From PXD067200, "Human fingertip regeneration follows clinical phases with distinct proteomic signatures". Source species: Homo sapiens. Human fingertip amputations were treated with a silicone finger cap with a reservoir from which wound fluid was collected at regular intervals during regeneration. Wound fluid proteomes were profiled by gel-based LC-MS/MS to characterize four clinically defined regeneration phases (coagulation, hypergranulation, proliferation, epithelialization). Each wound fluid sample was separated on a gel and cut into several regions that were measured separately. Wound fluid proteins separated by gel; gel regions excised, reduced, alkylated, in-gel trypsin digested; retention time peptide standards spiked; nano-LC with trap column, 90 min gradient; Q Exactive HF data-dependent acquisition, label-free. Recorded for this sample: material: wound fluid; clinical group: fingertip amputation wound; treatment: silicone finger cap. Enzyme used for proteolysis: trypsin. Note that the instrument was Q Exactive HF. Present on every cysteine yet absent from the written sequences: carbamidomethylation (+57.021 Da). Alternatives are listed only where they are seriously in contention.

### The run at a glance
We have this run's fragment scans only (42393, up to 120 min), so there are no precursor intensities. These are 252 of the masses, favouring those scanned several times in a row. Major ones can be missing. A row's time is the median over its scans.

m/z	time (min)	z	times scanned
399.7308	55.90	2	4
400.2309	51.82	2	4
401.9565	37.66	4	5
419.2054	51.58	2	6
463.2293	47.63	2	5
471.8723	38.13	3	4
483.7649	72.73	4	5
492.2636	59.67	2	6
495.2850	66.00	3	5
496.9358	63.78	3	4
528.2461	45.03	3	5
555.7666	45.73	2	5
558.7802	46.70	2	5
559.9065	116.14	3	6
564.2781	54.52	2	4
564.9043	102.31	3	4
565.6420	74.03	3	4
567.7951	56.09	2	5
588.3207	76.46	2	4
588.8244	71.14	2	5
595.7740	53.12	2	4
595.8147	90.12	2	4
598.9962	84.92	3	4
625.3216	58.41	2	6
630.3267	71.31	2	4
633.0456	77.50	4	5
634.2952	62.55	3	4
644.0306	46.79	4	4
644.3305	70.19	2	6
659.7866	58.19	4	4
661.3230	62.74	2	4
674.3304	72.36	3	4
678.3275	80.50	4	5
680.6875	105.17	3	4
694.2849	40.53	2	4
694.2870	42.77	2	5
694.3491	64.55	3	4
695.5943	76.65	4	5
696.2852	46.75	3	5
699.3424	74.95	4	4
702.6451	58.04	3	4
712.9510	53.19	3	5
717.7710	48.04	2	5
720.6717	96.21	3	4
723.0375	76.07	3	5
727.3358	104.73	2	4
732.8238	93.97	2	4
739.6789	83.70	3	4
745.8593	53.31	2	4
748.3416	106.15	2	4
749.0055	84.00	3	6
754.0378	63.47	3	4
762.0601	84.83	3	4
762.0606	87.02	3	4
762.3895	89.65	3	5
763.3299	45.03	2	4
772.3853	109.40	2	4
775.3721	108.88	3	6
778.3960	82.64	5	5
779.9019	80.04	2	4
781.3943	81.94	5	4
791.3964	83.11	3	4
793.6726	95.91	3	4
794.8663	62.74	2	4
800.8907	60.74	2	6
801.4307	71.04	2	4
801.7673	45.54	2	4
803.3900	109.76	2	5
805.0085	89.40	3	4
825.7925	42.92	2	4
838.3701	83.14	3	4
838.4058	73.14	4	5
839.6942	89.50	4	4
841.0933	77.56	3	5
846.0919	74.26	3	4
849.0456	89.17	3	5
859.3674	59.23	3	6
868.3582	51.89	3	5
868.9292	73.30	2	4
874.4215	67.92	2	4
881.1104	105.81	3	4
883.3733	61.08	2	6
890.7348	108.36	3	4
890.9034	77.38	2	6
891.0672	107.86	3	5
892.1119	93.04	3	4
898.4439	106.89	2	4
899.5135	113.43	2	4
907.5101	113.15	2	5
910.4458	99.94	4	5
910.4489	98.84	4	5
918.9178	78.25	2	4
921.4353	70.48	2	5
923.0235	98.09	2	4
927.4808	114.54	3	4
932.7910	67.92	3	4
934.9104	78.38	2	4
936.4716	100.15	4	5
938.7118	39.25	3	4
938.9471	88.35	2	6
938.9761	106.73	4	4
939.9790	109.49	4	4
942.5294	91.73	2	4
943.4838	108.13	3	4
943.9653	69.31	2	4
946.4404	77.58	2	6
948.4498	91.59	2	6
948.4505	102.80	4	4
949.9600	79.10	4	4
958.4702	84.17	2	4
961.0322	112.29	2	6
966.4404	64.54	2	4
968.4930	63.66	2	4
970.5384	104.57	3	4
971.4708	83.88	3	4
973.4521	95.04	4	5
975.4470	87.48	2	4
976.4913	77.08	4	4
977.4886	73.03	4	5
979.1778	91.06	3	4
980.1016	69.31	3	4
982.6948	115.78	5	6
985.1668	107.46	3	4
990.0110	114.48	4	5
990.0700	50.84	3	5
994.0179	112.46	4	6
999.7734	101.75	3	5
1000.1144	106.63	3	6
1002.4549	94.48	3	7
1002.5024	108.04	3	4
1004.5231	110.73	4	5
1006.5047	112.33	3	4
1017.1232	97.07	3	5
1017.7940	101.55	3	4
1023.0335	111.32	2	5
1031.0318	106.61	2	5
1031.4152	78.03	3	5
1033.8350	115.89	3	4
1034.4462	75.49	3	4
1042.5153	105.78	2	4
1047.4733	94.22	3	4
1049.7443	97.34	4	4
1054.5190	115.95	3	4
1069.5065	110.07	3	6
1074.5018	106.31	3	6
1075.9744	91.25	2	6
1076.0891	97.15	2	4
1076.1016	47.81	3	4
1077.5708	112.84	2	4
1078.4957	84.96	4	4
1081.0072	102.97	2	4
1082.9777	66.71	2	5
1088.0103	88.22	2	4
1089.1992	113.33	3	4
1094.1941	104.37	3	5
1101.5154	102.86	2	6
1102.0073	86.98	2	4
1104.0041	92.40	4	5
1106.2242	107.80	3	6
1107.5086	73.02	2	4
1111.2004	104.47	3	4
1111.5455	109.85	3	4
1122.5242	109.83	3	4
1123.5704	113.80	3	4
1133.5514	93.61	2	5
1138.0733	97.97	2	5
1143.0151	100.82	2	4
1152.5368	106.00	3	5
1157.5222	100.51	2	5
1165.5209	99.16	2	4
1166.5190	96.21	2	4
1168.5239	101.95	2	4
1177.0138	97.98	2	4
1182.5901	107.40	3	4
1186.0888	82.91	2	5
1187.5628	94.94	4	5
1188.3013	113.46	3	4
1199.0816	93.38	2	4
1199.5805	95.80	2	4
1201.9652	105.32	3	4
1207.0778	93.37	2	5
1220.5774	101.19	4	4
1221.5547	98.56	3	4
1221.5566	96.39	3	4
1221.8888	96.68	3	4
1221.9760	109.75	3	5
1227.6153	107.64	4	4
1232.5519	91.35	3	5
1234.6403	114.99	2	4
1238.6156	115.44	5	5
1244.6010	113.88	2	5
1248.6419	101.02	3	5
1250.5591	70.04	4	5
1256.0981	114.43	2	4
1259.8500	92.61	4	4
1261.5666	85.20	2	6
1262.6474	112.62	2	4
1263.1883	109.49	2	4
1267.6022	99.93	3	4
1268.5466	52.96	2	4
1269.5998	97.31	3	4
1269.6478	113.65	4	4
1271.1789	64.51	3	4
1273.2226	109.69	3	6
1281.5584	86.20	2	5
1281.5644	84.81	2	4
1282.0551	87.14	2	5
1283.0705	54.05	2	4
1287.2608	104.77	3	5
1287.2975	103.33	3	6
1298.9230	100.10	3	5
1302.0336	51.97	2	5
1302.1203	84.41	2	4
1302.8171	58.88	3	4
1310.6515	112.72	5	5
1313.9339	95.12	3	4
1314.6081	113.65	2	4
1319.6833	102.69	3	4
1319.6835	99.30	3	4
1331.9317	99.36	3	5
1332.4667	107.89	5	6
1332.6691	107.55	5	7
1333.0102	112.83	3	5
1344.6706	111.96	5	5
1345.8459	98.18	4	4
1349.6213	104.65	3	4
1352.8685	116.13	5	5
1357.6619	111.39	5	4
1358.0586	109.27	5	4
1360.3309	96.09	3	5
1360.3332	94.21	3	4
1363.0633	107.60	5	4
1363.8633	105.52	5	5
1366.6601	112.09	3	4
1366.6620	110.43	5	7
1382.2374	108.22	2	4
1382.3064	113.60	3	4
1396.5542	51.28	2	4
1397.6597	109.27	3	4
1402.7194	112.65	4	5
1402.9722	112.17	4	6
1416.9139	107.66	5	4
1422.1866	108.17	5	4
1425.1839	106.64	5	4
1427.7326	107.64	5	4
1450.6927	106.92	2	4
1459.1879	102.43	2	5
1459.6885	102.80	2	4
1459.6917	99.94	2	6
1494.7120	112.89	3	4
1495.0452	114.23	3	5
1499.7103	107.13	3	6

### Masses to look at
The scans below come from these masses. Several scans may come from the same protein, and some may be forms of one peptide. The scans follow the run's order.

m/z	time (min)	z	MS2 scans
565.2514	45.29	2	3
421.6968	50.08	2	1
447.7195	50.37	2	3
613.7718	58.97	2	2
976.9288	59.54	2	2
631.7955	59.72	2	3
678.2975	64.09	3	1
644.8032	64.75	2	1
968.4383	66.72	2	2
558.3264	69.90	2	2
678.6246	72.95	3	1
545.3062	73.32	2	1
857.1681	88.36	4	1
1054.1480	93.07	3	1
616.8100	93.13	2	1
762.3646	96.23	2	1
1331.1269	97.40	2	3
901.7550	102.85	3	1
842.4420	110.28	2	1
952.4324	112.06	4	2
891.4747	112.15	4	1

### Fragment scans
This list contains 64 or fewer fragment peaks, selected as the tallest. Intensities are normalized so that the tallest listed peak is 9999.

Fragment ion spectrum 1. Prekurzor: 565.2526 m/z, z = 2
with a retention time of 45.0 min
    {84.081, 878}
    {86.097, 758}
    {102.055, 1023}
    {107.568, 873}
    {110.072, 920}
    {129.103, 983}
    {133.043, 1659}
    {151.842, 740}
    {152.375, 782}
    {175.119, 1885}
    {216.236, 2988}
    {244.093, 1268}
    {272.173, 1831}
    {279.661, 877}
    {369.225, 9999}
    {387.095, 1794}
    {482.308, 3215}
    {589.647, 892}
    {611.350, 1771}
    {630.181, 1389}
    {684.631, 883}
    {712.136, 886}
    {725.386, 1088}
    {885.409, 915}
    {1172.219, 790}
Peak identities: 86.097 is imm. L/I | 102.055 is a1 | 133.043 is imm. C(cam) | 175.119 is y1 | 244.093 is internal NE | 272.173 is y2 | 369.225 is y3 | 387.095 is b3-H2O | 482.308 is y4 | 611.350 is y5 | 630.181 is b5-H2O | 725.386 is y6 | 885.409 is y7
Top hit: EDCNELPPR [99%]
Source protein: Complement factor H (CFH, P08603)

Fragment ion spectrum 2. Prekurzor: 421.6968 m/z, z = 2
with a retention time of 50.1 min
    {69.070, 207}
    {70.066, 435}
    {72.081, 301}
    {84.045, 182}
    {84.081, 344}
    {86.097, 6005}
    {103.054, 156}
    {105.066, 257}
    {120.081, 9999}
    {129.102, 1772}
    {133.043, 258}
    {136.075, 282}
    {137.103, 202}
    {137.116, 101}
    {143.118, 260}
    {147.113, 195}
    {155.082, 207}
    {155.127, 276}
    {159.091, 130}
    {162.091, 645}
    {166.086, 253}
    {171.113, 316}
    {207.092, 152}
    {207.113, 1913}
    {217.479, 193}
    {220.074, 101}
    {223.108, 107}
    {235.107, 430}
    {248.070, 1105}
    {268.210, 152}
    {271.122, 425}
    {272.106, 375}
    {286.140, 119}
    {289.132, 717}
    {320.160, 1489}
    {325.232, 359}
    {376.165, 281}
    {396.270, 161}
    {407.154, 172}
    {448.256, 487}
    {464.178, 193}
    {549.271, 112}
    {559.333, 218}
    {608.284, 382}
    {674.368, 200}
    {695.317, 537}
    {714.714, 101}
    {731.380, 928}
Peak identities: 70.066 is imm. P | 84.081 is imm. K-NH3 | 120.081 is imm. F | 133.043 is imm. C(cam) | 155.082 is internal PG | 166.086 is y1 | 207.113 is a2 | 220.074 is internal SC-CO | 223.108 is y2 | 235.107 is b2 | 248.070 is internal SC | 289.132 is internal CK | 320.160 is y3 | 376.165 is internal SCK | 448.256 is y4 | 608.284 is y5 | 695.317 is y6
Top hit: FSCKPGF [95%]
Source protein: Complement factor H (CFH, P08603)

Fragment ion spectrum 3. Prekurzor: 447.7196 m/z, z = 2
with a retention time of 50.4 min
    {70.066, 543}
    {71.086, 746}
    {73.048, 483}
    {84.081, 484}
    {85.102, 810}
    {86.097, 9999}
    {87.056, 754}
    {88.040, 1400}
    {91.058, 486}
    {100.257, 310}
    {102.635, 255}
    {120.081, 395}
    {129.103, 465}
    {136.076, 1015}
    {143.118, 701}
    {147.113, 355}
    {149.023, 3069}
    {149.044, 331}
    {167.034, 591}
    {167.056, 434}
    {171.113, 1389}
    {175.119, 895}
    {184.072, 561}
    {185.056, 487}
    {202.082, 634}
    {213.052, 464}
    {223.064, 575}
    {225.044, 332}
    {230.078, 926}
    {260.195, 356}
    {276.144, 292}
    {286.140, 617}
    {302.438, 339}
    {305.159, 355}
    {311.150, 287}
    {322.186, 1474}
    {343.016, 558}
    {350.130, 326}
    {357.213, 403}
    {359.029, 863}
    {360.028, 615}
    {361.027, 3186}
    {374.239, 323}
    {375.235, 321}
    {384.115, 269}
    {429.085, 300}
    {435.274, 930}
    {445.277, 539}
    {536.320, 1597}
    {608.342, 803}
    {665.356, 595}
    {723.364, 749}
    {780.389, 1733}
Peak identities: 84.081 is imm. K-NH3 | 86.097 is imm. L/I | 87.056 is a1 | 88.040 is imm. D | 129.103 is y1-H2O | 136.076 is imm. Y | 147.113 is y1 | 202.082 is a2 | 213.052 is b2-NH3 | 230.078 is b2 | 260.195 is y2 | 357.213 is y3-NH3 | 374.239 is y3 | 608.342 is y5 | 665.356 is y6 | 780.389 is y7
Top hit: NDGAYNIK [98%]
Source protein: Fascin (FSCN1, Q16658)

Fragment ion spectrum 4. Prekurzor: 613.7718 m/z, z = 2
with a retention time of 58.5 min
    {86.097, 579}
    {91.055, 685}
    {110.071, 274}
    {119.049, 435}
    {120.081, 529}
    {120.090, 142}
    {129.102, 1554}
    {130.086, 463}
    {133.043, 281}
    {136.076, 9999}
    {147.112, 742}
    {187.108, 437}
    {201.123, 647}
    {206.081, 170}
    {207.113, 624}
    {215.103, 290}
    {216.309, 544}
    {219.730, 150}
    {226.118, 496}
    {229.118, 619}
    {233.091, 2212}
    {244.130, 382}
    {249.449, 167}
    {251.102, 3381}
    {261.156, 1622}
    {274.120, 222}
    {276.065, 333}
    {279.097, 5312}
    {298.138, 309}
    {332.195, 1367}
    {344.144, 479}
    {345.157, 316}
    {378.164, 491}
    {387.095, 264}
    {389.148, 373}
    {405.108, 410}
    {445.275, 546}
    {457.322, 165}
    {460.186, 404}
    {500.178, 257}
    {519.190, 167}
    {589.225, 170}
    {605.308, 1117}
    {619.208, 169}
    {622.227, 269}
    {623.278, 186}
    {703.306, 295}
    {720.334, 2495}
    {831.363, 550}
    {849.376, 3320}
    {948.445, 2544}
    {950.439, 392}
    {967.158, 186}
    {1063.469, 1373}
Peak identities: 129.102 is y1-H2O | 130.086 is y1-NH3 | 136.076 is imm. Y | 147.112 is y1 | 187.108 is internal DV-CO | 215.103 is internal DV | 251.102 is a2 | 274.120 is internal AAM | 279.097 is b2 | 378.164 is b3 | 831.363 is y8-H2O | 849.376 is y8 | 948.445 is y9 | 1063.469 is y10
Top hit: YDVAAMGQDEK [90%]
Source protein: Melanoma-associated antigen B6B (MAGEB6B, A0A0J9YX57)

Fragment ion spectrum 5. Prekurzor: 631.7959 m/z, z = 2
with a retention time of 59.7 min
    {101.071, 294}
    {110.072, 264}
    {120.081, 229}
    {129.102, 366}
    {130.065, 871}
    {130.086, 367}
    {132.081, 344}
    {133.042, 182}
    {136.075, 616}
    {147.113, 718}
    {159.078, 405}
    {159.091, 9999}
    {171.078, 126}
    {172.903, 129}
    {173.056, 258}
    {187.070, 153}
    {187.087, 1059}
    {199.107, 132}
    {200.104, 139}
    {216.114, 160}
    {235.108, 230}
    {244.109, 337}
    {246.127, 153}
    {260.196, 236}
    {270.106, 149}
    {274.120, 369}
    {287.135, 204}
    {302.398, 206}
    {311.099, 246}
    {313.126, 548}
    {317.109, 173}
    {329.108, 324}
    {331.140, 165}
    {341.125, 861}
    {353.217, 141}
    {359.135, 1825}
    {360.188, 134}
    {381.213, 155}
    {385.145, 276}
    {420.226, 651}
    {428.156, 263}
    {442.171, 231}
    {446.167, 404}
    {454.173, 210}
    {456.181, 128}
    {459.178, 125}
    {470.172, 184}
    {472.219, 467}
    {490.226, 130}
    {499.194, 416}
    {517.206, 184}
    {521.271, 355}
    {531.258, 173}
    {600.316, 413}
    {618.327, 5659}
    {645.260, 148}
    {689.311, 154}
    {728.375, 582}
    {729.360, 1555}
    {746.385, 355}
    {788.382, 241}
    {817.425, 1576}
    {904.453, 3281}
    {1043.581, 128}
Peak identities: 101.071 is imm. Q | 129.102 is y1-H2O | 130.086 is y1-NH3 | 133.042 is imm. C(cam) | 147.113 is y1 | 159.078 is internal SA | 159.091 is imm. W | 173.056 is b2 | 199.107 is internal PT | 200.104 is internal AQ | 216.114 is internal GW-CO | 244.109 is internal GW | 260.196 is y2 | 274.120 is internal WS | 287.135 is internal SAQ | 331.140 is a3 | 341.125 is b3-H2O | 359.135 is b3 | 420.226 is y3 | 428.156 is b4-H2O | 446.167 is b4 | 472.219 is internal PTCI | 499.194 is b5-H2O | 517.206 is b5 | 521.271 is y4 | 600.316 is y5-H2O | 618.327 is y5 | 645.260 is b6 | 728.375 is y6-H2O | 729.360 is y6-NH3 | 746.385 is y6 | 817.425 is y7 | 904.453 is y8
Top hit: DGWSAQPTCIK [99%]
Source protein: Complement factor H (CFH, P08603)

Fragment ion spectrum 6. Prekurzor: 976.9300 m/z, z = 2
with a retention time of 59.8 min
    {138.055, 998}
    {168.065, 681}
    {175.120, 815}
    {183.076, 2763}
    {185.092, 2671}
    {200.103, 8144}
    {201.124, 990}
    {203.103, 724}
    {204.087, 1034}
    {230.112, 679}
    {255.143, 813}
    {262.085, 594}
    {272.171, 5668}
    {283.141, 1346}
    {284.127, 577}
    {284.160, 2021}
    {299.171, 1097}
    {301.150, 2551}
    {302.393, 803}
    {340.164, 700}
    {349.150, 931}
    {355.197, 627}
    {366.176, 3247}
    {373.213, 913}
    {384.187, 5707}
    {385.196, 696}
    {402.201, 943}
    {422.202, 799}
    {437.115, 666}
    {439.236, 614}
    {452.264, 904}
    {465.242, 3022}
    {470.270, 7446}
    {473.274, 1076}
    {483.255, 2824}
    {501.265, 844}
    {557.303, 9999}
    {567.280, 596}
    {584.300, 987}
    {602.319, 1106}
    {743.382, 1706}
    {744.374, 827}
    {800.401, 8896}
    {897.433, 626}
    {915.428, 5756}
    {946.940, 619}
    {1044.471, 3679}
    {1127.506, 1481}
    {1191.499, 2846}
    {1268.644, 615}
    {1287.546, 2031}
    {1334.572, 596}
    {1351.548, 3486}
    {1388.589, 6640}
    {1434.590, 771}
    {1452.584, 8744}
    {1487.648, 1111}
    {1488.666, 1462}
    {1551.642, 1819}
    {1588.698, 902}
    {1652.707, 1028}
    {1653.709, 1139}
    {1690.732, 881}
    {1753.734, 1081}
Peak identities: 175.120 is y1 | 183.076 is b2-NH3 | 185.092 is internal SP | 200.103 is b2 | 201.124 is internal TV | 203.103 is internal TT | 230.112 is internal QT | 255.143 is y2-NH3 | 262.085 is internal TC | 272.171 is y2 | 283.141 is b3-H2O | 284.127 is b3-NH3 | 301.150 is b3 | 373.213 is y3 | 384.187 is b4-H2O | 402.201 is b4 | 437.115 is internal CM(ox)E | 452.264 is y4-H2O | 470.270 is y4 | 473.274 is a5 | 483.255 is b5-H2O | 501.265 is b5 | 557.303 is y5 | 584.300 is b6-H2O | 602.319 is b6 | 743.382 is y6 | 800.401 is y7 | 915.428 is y8 | 1044.471 is y9 | 1127.506 is y10-CH4SO | 1191.499 is y10 | 1287.546 is y11-CH4SO | 1351.548 is y11 | 1388.589 is y12-CH4SO | 1434.590 is y12-H2O | 1452.584 is y12 | 1487.648 is y13-CH4SO | 1551.642 is y13 | 1588.698 is y14-CH4SO | 1652.707 is y14 | 1653.709 is y14 isotope | 1753.734 is y15
Top hit: AQTTVTCM(ox)EN(deam)GWSPTPR [99%]
Source protein: Complement factor H (CFH, P08603)

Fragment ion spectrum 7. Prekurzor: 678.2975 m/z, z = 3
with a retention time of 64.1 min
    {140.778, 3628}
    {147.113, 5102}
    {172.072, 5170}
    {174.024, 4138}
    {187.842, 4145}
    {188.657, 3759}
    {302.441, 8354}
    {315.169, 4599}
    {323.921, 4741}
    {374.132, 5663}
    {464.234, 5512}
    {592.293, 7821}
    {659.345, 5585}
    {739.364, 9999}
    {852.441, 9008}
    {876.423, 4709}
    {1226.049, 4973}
Peak identities: 147.113 is y1 | 172.072 is b2 | 374.132 is b4 | 464.234 is y4 | 592.293 is y5 | 739.364 is y6 | 852.441 is y7
Top hit: NGSDCPDKFCLFQSETK [90%]
Source protein: Lactotransferrin (LTF, P02788)

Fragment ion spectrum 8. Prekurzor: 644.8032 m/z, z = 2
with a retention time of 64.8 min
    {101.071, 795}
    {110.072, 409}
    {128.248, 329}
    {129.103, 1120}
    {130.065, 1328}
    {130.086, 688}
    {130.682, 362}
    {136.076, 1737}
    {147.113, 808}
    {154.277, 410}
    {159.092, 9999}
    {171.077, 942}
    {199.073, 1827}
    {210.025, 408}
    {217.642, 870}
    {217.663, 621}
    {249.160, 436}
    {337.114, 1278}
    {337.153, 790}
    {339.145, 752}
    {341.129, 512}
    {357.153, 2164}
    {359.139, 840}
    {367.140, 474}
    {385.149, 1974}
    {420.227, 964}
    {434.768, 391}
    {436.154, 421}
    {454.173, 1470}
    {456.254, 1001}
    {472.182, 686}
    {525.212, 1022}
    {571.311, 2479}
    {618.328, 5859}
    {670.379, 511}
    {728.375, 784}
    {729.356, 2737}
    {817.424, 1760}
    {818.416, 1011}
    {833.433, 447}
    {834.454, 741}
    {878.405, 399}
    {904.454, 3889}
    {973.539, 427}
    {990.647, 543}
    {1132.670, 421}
Against scan 5, the neutral mass is about 26.01 Da heavier. Recurring here: scan 5's y1, y3, y5, y7 and y8. Moved by the same mass: that scan's b2 to 199.073, b3 to 385.149, b4 to 472.182.
Peak identities: 101.071 is imm. Q | 129.103 is y1-H2O | 130.086 is y1-NH3 | 147.113 is y1 | 159.092 is imm. W | 171.077 is a2 | 199.073 is b2 | 341.129 is internal PTC-H2O | 357.153 is a3 | 359.139 is internal PTC | 367.140 is b3-H2O | 385.149 is b3 | 420.227 is y3 | 454.173 is b4-H2O | 472.182 is b4 | 525.212 is b5-H2O | 618.328 is y5 | 728.375 is y6-H2O | 729.356 is y6-NH3 | 817.424 is y7 | 904.454 is y8
Top hit: (+26)-DGWSAQPTCIK [85%]
Source protein: Complement factor H (CFH, P08603)

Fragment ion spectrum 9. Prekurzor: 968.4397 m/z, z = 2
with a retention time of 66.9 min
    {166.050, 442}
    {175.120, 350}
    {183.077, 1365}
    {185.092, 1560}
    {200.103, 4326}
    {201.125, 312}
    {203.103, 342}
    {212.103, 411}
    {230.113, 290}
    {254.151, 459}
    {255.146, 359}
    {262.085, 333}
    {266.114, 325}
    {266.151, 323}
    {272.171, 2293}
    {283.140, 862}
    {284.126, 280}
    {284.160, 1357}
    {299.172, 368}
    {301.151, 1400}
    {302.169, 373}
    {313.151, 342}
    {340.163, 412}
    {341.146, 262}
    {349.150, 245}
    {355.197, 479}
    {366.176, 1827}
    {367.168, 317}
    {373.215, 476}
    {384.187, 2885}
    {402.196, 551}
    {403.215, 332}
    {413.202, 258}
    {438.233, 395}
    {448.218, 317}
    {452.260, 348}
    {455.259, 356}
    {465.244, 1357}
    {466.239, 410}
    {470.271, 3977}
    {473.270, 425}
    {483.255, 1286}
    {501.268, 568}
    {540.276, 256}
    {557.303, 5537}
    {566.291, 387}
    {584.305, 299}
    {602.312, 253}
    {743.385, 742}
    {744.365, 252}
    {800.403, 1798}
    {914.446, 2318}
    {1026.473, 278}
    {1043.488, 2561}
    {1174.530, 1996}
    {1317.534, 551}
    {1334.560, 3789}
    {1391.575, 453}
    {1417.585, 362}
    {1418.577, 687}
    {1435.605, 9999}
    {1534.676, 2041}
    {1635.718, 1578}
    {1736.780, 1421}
Relative to scan 6, this peptide measures about 16.98 Da lighter. Shared peaks include that scan's b6, y1, y2, y3, y4, y5, y6 and y7. Shifted by that mass: scan 6's y10 to 1174.530, y11 to 1334.560, y12 to 1435.605, y13 to 1534.676, y14 to 1635.718.
Peak identities: 175.120 is y1 | 183.077 is b2-NH3 | 185.092 is internal SP | 200.103 is b2 | 201.125 is internal TV | 203.103 is internal TT | 212.103 is internal QT-H2O | 230.113 is internal QT | 255.146 is y2-NH3 | 262.085 is internal TC | 272.171 is y2 | 283.140 is b3-H2O | 284.126 is b3-NH3 | 284.160 is internal TTV-H2O | 301.151 is b3 | 302.169 is internal TTV | 373.215 is y3 | 384.187 is b4-H2O | 402.196 is b4 | 403.215 is internal TTVT | 452.260 is y4-H2O | 470.271 is y4 | 473.270 is a5 | 483.255 is b5-H2O | 501.268 is b5 | 540.276 is y5-NH3 | 557.303 is y5 | 584.305 is b6-H2O | 602.312 is b6 | 743.385 is y6 | 800.403 is y7 | 914.446 is y8 | 1043.488 is y9 | 1174.530 is y10 | 1317.534 is y11-NH3 | 1334.560 is y11 | 1417.585 is y12-H2O | 1418.577 is y12-NH3 | 1435.605 is y12 | 1534.676 is y13 | 1635.718 is y14 | 1736.780 is y15
Top hit: AQTTVTCMENGWSPTPR [99%]
Source protein: Complement factor H (CFH, P08603)

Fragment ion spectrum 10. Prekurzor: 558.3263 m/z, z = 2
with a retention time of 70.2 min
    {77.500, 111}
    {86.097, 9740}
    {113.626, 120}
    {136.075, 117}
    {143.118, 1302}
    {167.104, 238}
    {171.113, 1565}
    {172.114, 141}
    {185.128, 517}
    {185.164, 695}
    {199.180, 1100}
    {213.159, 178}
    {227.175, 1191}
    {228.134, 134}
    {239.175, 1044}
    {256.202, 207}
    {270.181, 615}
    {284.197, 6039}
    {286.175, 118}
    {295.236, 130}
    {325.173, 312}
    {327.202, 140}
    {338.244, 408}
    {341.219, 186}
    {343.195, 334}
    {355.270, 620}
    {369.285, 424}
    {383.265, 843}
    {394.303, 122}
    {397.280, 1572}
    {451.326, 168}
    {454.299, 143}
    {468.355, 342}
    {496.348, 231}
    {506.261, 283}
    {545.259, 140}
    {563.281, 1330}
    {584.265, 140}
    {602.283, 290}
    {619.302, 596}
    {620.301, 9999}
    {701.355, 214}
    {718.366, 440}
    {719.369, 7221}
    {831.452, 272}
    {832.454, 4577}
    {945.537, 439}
Peak identities: 86.097 is imm. L/I | 185.128 is b2 | 185.164 is internal LV-CO | 213.159 is internal LV | 256.202 is a3 | 284.197 is b3 | 369.285 is a4 | 397.280 is b4 | 468.355 is a5 | 496.348 is b5 | 620.301 is y6 | 701.355 is y7-H2O | 719.369 is y7 | 832.454 is y8
Top hit: ALVIVMGKEGV [50%]
Source protein: Isoform IIb of Profilin-2 (PFN2, P35080-2), if the peptide is right

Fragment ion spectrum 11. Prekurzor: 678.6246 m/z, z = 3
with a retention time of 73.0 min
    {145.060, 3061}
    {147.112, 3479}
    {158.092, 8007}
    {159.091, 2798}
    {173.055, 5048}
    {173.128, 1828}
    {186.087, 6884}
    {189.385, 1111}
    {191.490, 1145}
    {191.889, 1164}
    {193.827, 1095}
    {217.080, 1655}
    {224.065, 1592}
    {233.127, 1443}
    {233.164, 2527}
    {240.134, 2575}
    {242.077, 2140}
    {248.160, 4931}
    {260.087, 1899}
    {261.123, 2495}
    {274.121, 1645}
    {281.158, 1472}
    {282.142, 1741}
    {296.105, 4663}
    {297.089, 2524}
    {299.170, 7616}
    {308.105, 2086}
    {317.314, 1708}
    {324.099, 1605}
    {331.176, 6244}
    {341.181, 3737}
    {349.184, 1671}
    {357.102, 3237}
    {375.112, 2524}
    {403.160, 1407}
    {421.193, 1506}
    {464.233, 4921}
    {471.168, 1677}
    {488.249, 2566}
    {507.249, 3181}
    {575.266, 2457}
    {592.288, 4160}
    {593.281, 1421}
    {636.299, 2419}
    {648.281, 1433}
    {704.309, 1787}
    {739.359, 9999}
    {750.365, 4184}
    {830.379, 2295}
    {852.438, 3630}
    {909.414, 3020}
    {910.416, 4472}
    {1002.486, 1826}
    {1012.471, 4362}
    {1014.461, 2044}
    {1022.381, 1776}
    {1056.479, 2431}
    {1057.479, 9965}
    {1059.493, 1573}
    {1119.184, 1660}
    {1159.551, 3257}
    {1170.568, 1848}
Compared with scan 7, the neutral mass is about 0.98 Da heavier. Shared peaks include scan 7's y1, y4, y5, y6 and y7. Moved by the same mass: scan 7's b2 to 173.055, b4 to 375.112.
Peak identities: 145.060 is a2 | 147.112 is y1 | 173.055 is b2 | 242.077 is b3-H2O | 248.160 is y2 | 260.087 is b3 | 341.181 is internal PDK | 357.102 is b4-H2O | 375.112 is b4 | 464.233 is y4 | 488.249 is internal PDKF | 575.266 is y5-NH3 | 592.288 is y5 | 648.281 is internal PDKFC | 739.359 is y6 | 750.365 is y12++ | 830.379 is y13++ | 852.438 is y7 | 1012.471 is y8 | 1022.381 is b9 | 1159.551 is y9
Top hit: N(deam)GSDCPDKFCLFQSETK [98%]
Source protein: Lactotransferrin (LTF, P02788)

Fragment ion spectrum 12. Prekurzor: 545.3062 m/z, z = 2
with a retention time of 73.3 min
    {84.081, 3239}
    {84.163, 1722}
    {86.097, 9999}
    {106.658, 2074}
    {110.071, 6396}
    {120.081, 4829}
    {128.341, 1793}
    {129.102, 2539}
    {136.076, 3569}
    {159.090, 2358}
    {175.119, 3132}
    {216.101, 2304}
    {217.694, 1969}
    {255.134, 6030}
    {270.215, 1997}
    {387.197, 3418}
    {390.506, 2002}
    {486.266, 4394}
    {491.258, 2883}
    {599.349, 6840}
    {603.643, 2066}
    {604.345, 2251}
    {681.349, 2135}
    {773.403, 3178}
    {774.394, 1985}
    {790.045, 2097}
Peak identities: 86.097 is imm. L/I | 110.071 is imm. H | 175.119 is y1 | 255.134 is b2 | 387.197 is y3 | 486.266 is y4 | 491.258 is b4 | 599.349 is y5 | 604.345 is b5
Top hit: (+26)-IDVHLVPDR [85%]
Source protein: Complement factor H (CFH, P08603)

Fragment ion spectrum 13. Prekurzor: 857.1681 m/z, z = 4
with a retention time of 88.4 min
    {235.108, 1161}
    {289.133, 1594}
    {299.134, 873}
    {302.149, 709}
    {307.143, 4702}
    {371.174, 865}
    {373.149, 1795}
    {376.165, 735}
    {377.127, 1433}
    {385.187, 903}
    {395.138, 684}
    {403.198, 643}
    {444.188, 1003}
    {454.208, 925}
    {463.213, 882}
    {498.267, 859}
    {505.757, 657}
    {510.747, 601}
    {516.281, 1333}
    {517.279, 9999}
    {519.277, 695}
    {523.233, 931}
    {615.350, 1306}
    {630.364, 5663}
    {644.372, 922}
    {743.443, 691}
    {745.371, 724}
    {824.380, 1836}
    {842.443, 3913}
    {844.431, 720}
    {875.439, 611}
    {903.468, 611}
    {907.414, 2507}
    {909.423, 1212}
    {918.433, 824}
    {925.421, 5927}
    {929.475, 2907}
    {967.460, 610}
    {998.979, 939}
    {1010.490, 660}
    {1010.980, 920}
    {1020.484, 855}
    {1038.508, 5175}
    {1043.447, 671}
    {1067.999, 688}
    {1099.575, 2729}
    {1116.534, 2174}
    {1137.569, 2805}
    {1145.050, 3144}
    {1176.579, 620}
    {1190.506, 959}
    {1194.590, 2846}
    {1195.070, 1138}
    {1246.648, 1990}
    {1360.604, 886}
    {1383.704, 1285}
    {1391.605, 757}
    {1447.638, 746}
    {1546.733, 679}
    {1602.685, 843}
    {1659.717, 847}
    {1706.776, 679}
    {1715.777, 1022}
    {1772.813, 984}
Peak identities: 235.108 is b2 | 289.133 is y2-H2O | 299.134 is internal PNS | 302.149 is internal PGF | 307.143 is y2 | 371.174 is internal PIC | 376.165 is internal SCK | 377.127 is b3-H2O | 395.138 is b3 | 403.198 is y3-NH3 | 454.208 is b8-H2O++ | 463.213 is b8++ | 510.747 is b9-H2O++ | 516.281 is internal PGFTI | 517.279 is y4 | 523.233 is b4 | 615.350 is internal PGFTIV | 630.364 is y5 | 824.380 is b7 | 842.443 is y7 | 907.414 is b8-H2O | 909.423 is y15-NH3++ | 925.421 is b8 | 929.475 is y8 | 967.460 is y16++ | 1010.980 is y17++ | 1020.484 is b9-H2O | 1038.508 is b9 | 1067.999 is y18++ | 1099.575 is y10 | 1116.534 is y19++ | 1137.569 is b10 | 1145.050 is y20++ | 1176.579 is b11-H2O | 1194.590 is b11 | 1246.648 is y11 | 1383.704 is y12 | 1706.776 is y14
Top hit: FSCKPGFTIVGPNSVQCYHFGLSPDLPICK [99%]
Source protein: Complement factor H (CFH, P08603)

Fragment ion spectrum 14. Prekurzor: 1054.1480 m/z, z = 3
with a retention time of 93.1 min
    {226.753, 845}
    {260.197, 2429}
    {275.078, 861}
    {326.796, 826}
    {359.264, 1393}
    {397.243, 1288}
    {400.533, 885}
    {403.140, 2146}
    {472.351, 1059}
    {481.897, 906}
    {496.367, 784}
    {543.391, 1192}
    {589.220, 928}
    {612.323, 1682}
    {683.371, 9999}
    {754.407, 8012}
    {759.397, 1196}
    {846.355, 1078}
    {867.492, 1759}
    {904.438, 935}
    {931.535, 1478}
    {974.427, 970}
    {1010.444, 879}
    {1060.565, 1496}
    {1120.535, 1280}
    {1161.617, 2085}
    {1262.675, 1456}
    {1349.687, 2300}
Peak identities: 260.197 is y2 | 275.078 is b2 | 359.264 is y3 | 403.140 is b3 | 472.351 is y4 | 543.391 is y5 | 589.220 is b4 | 846.355 is b7 | 931.535 is y8 | 1060.565 is y9 | 1161.617 is y10 | 1262.675 is y11 | 1349.687 is y12
Top hit: CNQWSGLSEGSVTCSSASTTEDCIALVLK [90%]
Source protein: Lactotransferrin (LTF, P02788)

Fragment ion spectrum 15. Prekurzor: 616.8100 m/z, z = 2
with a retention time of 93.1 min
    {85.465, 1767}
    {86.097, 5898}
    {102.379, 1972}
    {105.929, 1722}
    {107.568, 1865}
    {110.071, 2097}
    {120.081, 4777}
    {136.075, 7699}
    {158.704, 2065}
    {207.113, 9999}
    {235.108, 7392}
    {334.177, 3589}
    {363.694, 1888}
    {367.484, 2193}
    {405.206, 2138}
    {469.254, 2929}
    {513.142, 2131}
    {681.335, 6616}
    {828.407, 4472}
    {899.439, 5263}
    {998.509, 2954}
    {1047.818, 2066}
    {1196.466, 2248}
Peak identities: 120.081 is imm. F | 136.075 is imm. Y | 207.113 is a2 | 235.108 is b2 | 334.177 is b3 | 469.254 is y3 | 681.335 is y5 | 828.407 is y6 | 899.439 is y7 | 998.509 is y8
Top hit: AYVAFPDFFR [99%]
Source protein: Maltase-glucoamylase (MGAM, O43451) (or a close relative)

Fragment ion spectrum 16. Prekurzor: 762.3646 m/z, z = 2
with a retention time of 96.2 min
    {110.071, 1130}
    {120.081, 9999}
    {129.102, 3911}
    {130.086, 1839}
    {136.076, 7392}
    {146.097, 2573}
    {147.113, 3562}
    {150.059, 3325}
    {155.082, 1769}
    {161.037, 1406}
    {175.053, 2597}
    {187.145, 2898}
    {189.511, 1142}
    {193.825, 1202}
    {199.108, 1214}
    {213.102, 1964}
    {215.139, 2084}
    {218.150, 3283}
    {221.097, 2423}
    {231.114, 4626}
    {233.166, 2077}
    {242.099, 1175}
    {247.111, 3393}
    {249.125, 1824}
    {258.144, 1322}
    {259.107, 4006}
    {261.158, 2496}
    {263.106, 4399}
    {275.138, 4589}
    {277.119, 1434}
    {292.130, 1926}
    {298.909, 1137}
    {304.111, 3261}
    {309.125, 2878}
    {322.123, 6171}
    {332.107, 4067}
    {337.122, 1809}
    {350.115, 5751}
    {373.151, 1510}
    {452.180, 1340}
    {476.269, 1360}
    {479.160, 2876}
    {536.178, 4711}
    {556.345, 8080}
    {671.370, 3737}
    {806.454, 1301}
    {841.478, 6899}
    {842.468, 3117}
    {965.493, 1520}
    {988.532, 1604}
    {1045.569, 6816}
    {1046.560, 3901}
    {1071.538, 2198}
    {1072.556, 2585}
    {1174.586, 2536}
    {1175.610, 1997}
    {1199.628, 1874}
Peak identities: 120.081 is imm. F | 129.102 is y1-H2O | 130.086 is y1-NH3 | 147.113 is y1 | 155.082 is internal GP | 175.053 is a1 | 218.150 is y2 | 249.125 is internal FE-CO | 259.107 is internal FE-H2O | 277.119 is internal FE | 322.123 is a2 | 332.107 is b2-H2O | 350.115 is b2 | 479.160 is b3 | 536.178 is b4 | 556.345 is y6 | 671.370 is y7 | 841.478 is y9 | 988.532 is y10 | 1045.569 is y11
Top hit: (ac)-CFEGFGIDGPAIAK [80%]
Source protein: Complement factor H (CFH, P08603), if the peptide is right

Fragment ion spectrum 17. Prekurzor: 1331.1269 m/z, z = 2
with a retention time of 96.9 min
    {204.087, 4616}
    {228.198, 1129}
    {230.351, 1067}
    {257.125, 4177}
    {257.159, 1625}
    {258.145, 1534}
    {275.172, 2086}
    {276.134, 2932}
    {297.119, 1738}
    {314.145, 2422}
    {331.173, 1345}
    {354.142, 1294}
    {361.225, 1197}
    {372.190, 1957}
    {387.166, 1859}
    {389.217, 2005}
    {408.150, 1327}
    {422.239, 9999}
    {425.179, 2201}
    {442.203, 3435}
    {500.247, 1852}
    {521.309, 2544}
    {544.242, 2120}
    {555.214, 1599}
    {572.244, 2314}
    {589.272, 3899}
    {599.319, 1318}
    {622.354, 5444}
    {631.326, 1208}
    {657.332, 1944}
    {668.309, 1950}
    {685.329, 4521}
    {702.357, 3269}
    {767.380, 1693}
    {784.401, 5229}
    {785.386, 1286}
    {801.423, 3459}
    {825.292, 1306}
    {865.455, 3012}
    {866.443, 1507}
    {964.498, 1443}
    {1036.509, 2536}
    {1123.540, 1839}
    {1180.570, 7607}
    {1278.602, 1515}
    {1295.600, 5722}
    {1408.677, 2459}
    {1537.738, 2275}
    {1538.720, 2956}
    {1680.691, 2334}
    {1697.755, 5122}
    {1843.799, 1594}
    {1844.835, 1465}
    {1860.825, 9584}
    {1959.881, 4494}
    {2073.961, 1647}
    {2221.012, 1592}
Peak identities: 257.125 is internal QQ | 257.159 is y2-H2O | 258.145 is y2-NH3 | 275.172 is y2 | 276.134 is internal QF | 297.119 is b3-NH3 | 314.145 is b3 | 389.217 is internal QFL | 422.239 is y3 | 425.179 is b4-NH3 | 442.203 is b4 | 521.309 is y4 | 572.244 is b5-NH3 | 589.272 is b5 | 622.354 is y5 | 685.329 is b6-NH3 | 702.357 is b6 | 784.401 is b7-NH3 | 801.423 is b7 | 865.455 is y7 | 964.498 is b8 | 1036.509 is y9 | 1123.540 is y10 | 1180.570 is y11 | 1295.600 is y12 | 1408.677 is y13 | 1537.738 is y14 | 1697.755 is y15 | 1843.799 is y16-NH3 | 1860.825 is y16 | 1959.881 is y17
Top hit: ANQQFLVYCEIDGSGNGWTVFQK [99%]
Source protein: Fibrinogen gamma chain (FGG, P02679)

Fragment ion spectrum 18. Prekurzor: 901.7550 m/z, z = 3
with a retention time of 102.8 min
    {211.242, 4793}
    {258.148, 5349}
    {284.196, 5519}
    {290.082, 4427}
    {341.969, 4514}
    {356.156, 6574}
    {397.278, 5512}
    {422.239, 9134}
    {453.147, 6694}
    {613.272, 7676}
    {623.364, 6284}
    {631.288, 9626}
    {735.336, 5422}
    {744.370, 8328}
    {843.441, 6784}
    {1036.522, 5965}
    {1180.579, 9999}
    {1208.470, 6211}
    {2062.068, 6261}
Peak identities: 258.148 is y2-NH3 | 290.082 is internal CE | 356.156 is b3 | 422.239 is y3 | 453.147 is internal YCE | 613.272 is b5-H2O | 631.288 is b5 | 744.370 is b6 | 843.441 is b7 | 1036.522 is y9 | 1180.579 is y11
Top hit: (ac)-ANQQFLVYCEIDGSGNGWTVFQK [40%]
Source protein: Fibrinogen gamma chain (FGG, P02679), if the peptide is right

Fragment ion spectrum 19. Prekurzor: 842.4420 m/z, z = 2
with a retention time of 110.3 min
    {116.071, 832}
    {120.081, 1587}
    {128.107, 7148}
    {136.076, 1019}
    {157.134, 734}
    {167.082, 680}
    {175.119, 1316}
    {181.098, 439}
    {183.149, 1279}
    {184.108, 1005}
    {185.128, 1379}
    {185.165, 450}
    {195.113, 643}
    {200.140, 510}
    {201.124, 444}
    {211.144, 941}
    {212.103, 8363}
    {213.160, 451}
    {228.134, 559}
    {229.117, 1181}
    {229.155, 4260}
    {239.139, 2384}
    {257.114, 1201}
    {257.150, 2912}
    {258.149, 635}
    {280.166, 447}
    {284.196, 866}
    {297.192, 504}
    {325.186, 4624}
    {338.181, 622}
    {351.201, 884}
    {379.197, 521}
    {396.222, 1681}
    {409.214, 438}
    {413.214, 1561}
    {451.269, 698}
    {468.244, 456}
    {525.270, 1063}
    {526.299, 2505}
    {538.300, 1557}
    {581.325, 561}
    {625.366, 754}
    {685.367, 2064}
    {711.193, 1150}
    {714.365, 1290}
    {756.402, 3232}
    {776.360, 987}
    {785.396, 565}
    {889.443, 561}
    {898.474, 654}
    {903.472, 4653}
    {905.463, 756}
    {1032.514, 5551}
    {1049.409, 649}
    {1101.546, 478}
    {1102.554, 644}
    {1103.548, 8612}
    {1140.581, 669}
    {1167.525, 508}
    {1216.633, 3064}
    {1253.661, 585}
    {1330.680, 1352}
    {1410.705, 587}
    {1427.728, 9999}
Peak identities: 120.081 is imm. F | 128.107 is a1 | 136.076 is imm. Y | 157.134 is internal LA-CO | 175.119 is y1 | 184.108 is internal PN-CO | 185.128 is internal LA | 200.140 is internal NL-CO | 201.124 is internal SL | 212.103 is internal PN | 228.134 is internal NL | 229.155 is a2 | 239.139 is b2-H2O | 257.150 is b2 | 325.186 is internal PNL | 338.181 is y2 | 396.222 is internal PNLA | 451.269 is y3 | 468.244 is b4 | 525.270 is internal PNLAE | 538.300 is y4 | 581.325 is b5 | 685.367 is y5 | 714.365 is y12++ | 756.402 is y6 | 903.472 is y7 | 1032.514 is y8 | 1103.548 is y9 | 1216.633 is y10 | 1330.680 is y11 | 1410.705 is y12-NH3 | 1427.728 is y12
Top hit: (ac)-ITPNLAEFAFSLYR [85%]
Source protein: Alpha-1-antitrypsin (SERPINA1, P01009)

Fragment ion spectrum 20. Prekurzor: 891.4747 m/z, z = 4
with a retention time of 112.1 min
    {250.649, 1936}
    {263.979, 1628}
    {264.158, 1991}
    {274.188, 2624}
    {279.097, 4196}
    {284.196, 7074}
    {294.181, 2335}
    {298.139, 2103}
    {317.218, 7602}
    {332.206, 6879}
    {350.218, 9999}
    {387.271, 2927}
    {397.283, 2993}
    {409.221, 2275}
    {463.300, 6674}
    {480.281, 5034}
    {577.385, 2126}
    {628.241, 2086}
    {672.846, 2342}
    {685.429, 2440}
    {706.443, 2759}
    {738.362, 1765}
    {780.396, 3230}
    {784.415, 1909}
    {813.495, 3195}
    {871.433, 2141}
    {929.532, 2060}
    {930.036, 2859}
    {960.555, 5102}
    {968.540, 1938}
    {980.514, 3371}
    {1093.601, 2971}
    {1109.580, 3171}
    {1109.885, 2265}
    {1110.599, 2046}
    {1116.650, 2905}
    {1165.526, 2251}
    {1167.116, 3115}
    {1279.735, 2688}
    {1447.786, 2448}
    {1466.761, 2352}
Peak identities: 317.218 is y3 | 332.206 is b3-H2O | 350.218 is b3 | 463.300 is b4 | 480.281 is y4 | 672.846 is b12++ | 706.443 is y6 | 738.362 is b13++ | 929.532 is y16++ | 930.036 is y16++ isotope | 960.555 is y8-NH3 | 980.514 is b9 | 1093.601 is b10 | 1109.580 is y20++ | 1447.786 is y12
Top hit: HVIILMTDGLHNMGGDPITVIDEIRDLLYIGK with an M+1 precursor [30%] or HVIILMTDGLHN(deam)MGGDPITVIDEIRDLLYIGK [10%]
Source protein: Complement factor B (CFB, P00751), if the peptide is right

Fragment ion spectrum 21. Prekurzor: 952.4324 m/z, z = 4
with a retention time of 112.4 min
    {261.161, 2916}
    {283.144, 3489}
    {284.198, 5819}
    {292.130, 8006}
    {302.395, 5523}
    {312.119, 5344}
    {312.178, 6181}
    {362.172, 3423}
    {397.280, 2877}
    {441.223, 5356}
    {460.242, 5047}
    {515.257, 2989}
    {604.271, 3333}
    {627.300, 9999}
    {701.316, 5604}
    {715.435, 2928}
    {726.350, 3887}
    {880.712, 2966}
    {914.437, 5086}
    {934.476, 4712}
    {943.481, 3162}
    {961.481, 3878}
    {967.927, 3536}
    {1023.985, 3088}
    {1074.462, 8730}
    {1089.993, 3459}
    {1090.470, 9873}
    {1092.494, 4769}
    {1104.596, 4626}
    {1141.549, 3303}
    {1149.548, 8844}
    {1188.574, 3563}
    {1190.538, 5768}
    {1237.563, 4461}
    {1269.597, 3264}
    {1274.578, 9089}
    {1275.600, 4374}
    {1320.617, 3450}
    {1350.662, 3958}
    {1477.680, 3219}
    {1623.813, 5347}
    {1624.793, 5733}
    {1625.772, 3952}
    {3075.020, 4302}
Peak identities: 312.178 is y2 | 362.172 is internal DVF | 441.223 is y3 | 627.300 is y4 | 914.437 is y7 | 1023.985 is y17++ | 1074.462 is y8 | 1090.470 is b9 | 1274.578 is y10
Top hit: VKDM(ox)ENLEDVFYQMIDESQSLSLCGMVWEHR with an M+2 precursor [65%] or VKDMENLEDVFYQM(ox)IDESQSLSLCGMVWEHR with an M+2 precursor [25%]
The fragments leave the site open.
Source protein: Complement factor B (CFB, P00751)

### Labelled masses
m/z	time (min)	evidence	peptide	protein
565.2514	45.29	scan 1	EDCNELPPR	CFH
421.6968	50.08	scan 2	FSCKPGF	CFH
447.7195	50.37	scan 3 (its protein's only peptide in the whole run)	NDGAYNIK	FSCN1 (rests on one peptide)
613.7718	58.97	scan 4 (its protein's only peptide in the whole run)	YDVAAMGQDEK	MAGEB6B (rests on one peptide)
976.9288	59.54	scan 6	AQTTVTCM(ox)EN(deam)GWSPTPR	CFH
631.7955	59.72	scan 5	DGWSAQPTCIK	CFH
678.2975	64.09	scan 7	NGSDCPDKFCLFQSETK	LTF
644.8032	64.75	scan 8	(+26)-DGWSAQPTCIK	CFH
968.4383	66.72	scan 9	AQTTVTCMENGWSPTPR	CFH
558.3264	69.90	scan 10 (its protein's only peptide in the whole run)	ALVIVMGKEGV (uncertain)	PFN2, if the peptide is right (rests on one peptide)
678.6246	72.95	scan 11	N(deam)GSDCPDKFCLFQSETK	LTF
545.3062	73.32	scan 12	(+26)-IDVHLVPDR	CFH
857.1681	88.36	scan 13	FSCKPGFTIVGPNSVQCYHFGLSPDLPICK	CFH
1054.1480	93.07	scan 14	CNQWSGLSEGSVTCSSASTTEDCIALVLK	LTF
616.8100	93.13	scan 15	AYVAFPDFFR	MGAM (or a close relative)
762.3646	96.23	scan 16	(ac)-CFEGFGIDGPAIAK (uncertain)	CFH, if the peptide is right
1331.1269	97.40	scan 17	ANQQFLVYCEIDGSGNGWTVFQK	FGG
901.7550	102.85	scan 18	(ac)-ANQQFLVYCEIDGSGNGWTVFQK (only a guess)	FGG, if the peptide is right
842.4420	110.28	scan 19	(ac)-ITPNLAEFAFSLYR	SERPINA1
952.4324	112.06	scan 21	VKDM(ox)ENLEDVFYQMIDESQSLSLCGMVWEHR with an M+2 precursor (site uncertain)	CFB
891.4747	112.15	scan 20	HVIILMTDGLHNMGGDPITVIDEIRDLLYIGK with an M+1 precursor (only a guess)	CFB, if the peptide is right

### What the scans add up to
- Scans 1, 2, 5, 6, 8, 9, 12 and 13: 6 peptides of Complement factor H (CFH, P08603). These scans cover residues 19-27, 425-441, 497-507, 574-582 and 595-624 of its 1231 residues. Scan 16 may belong here too.
- Scans 7, 11 and 14: 2 peptides of Lactotransferrin (LTF, P02788). These scans cover residues 377-405 and 642-658 of its 710 residues.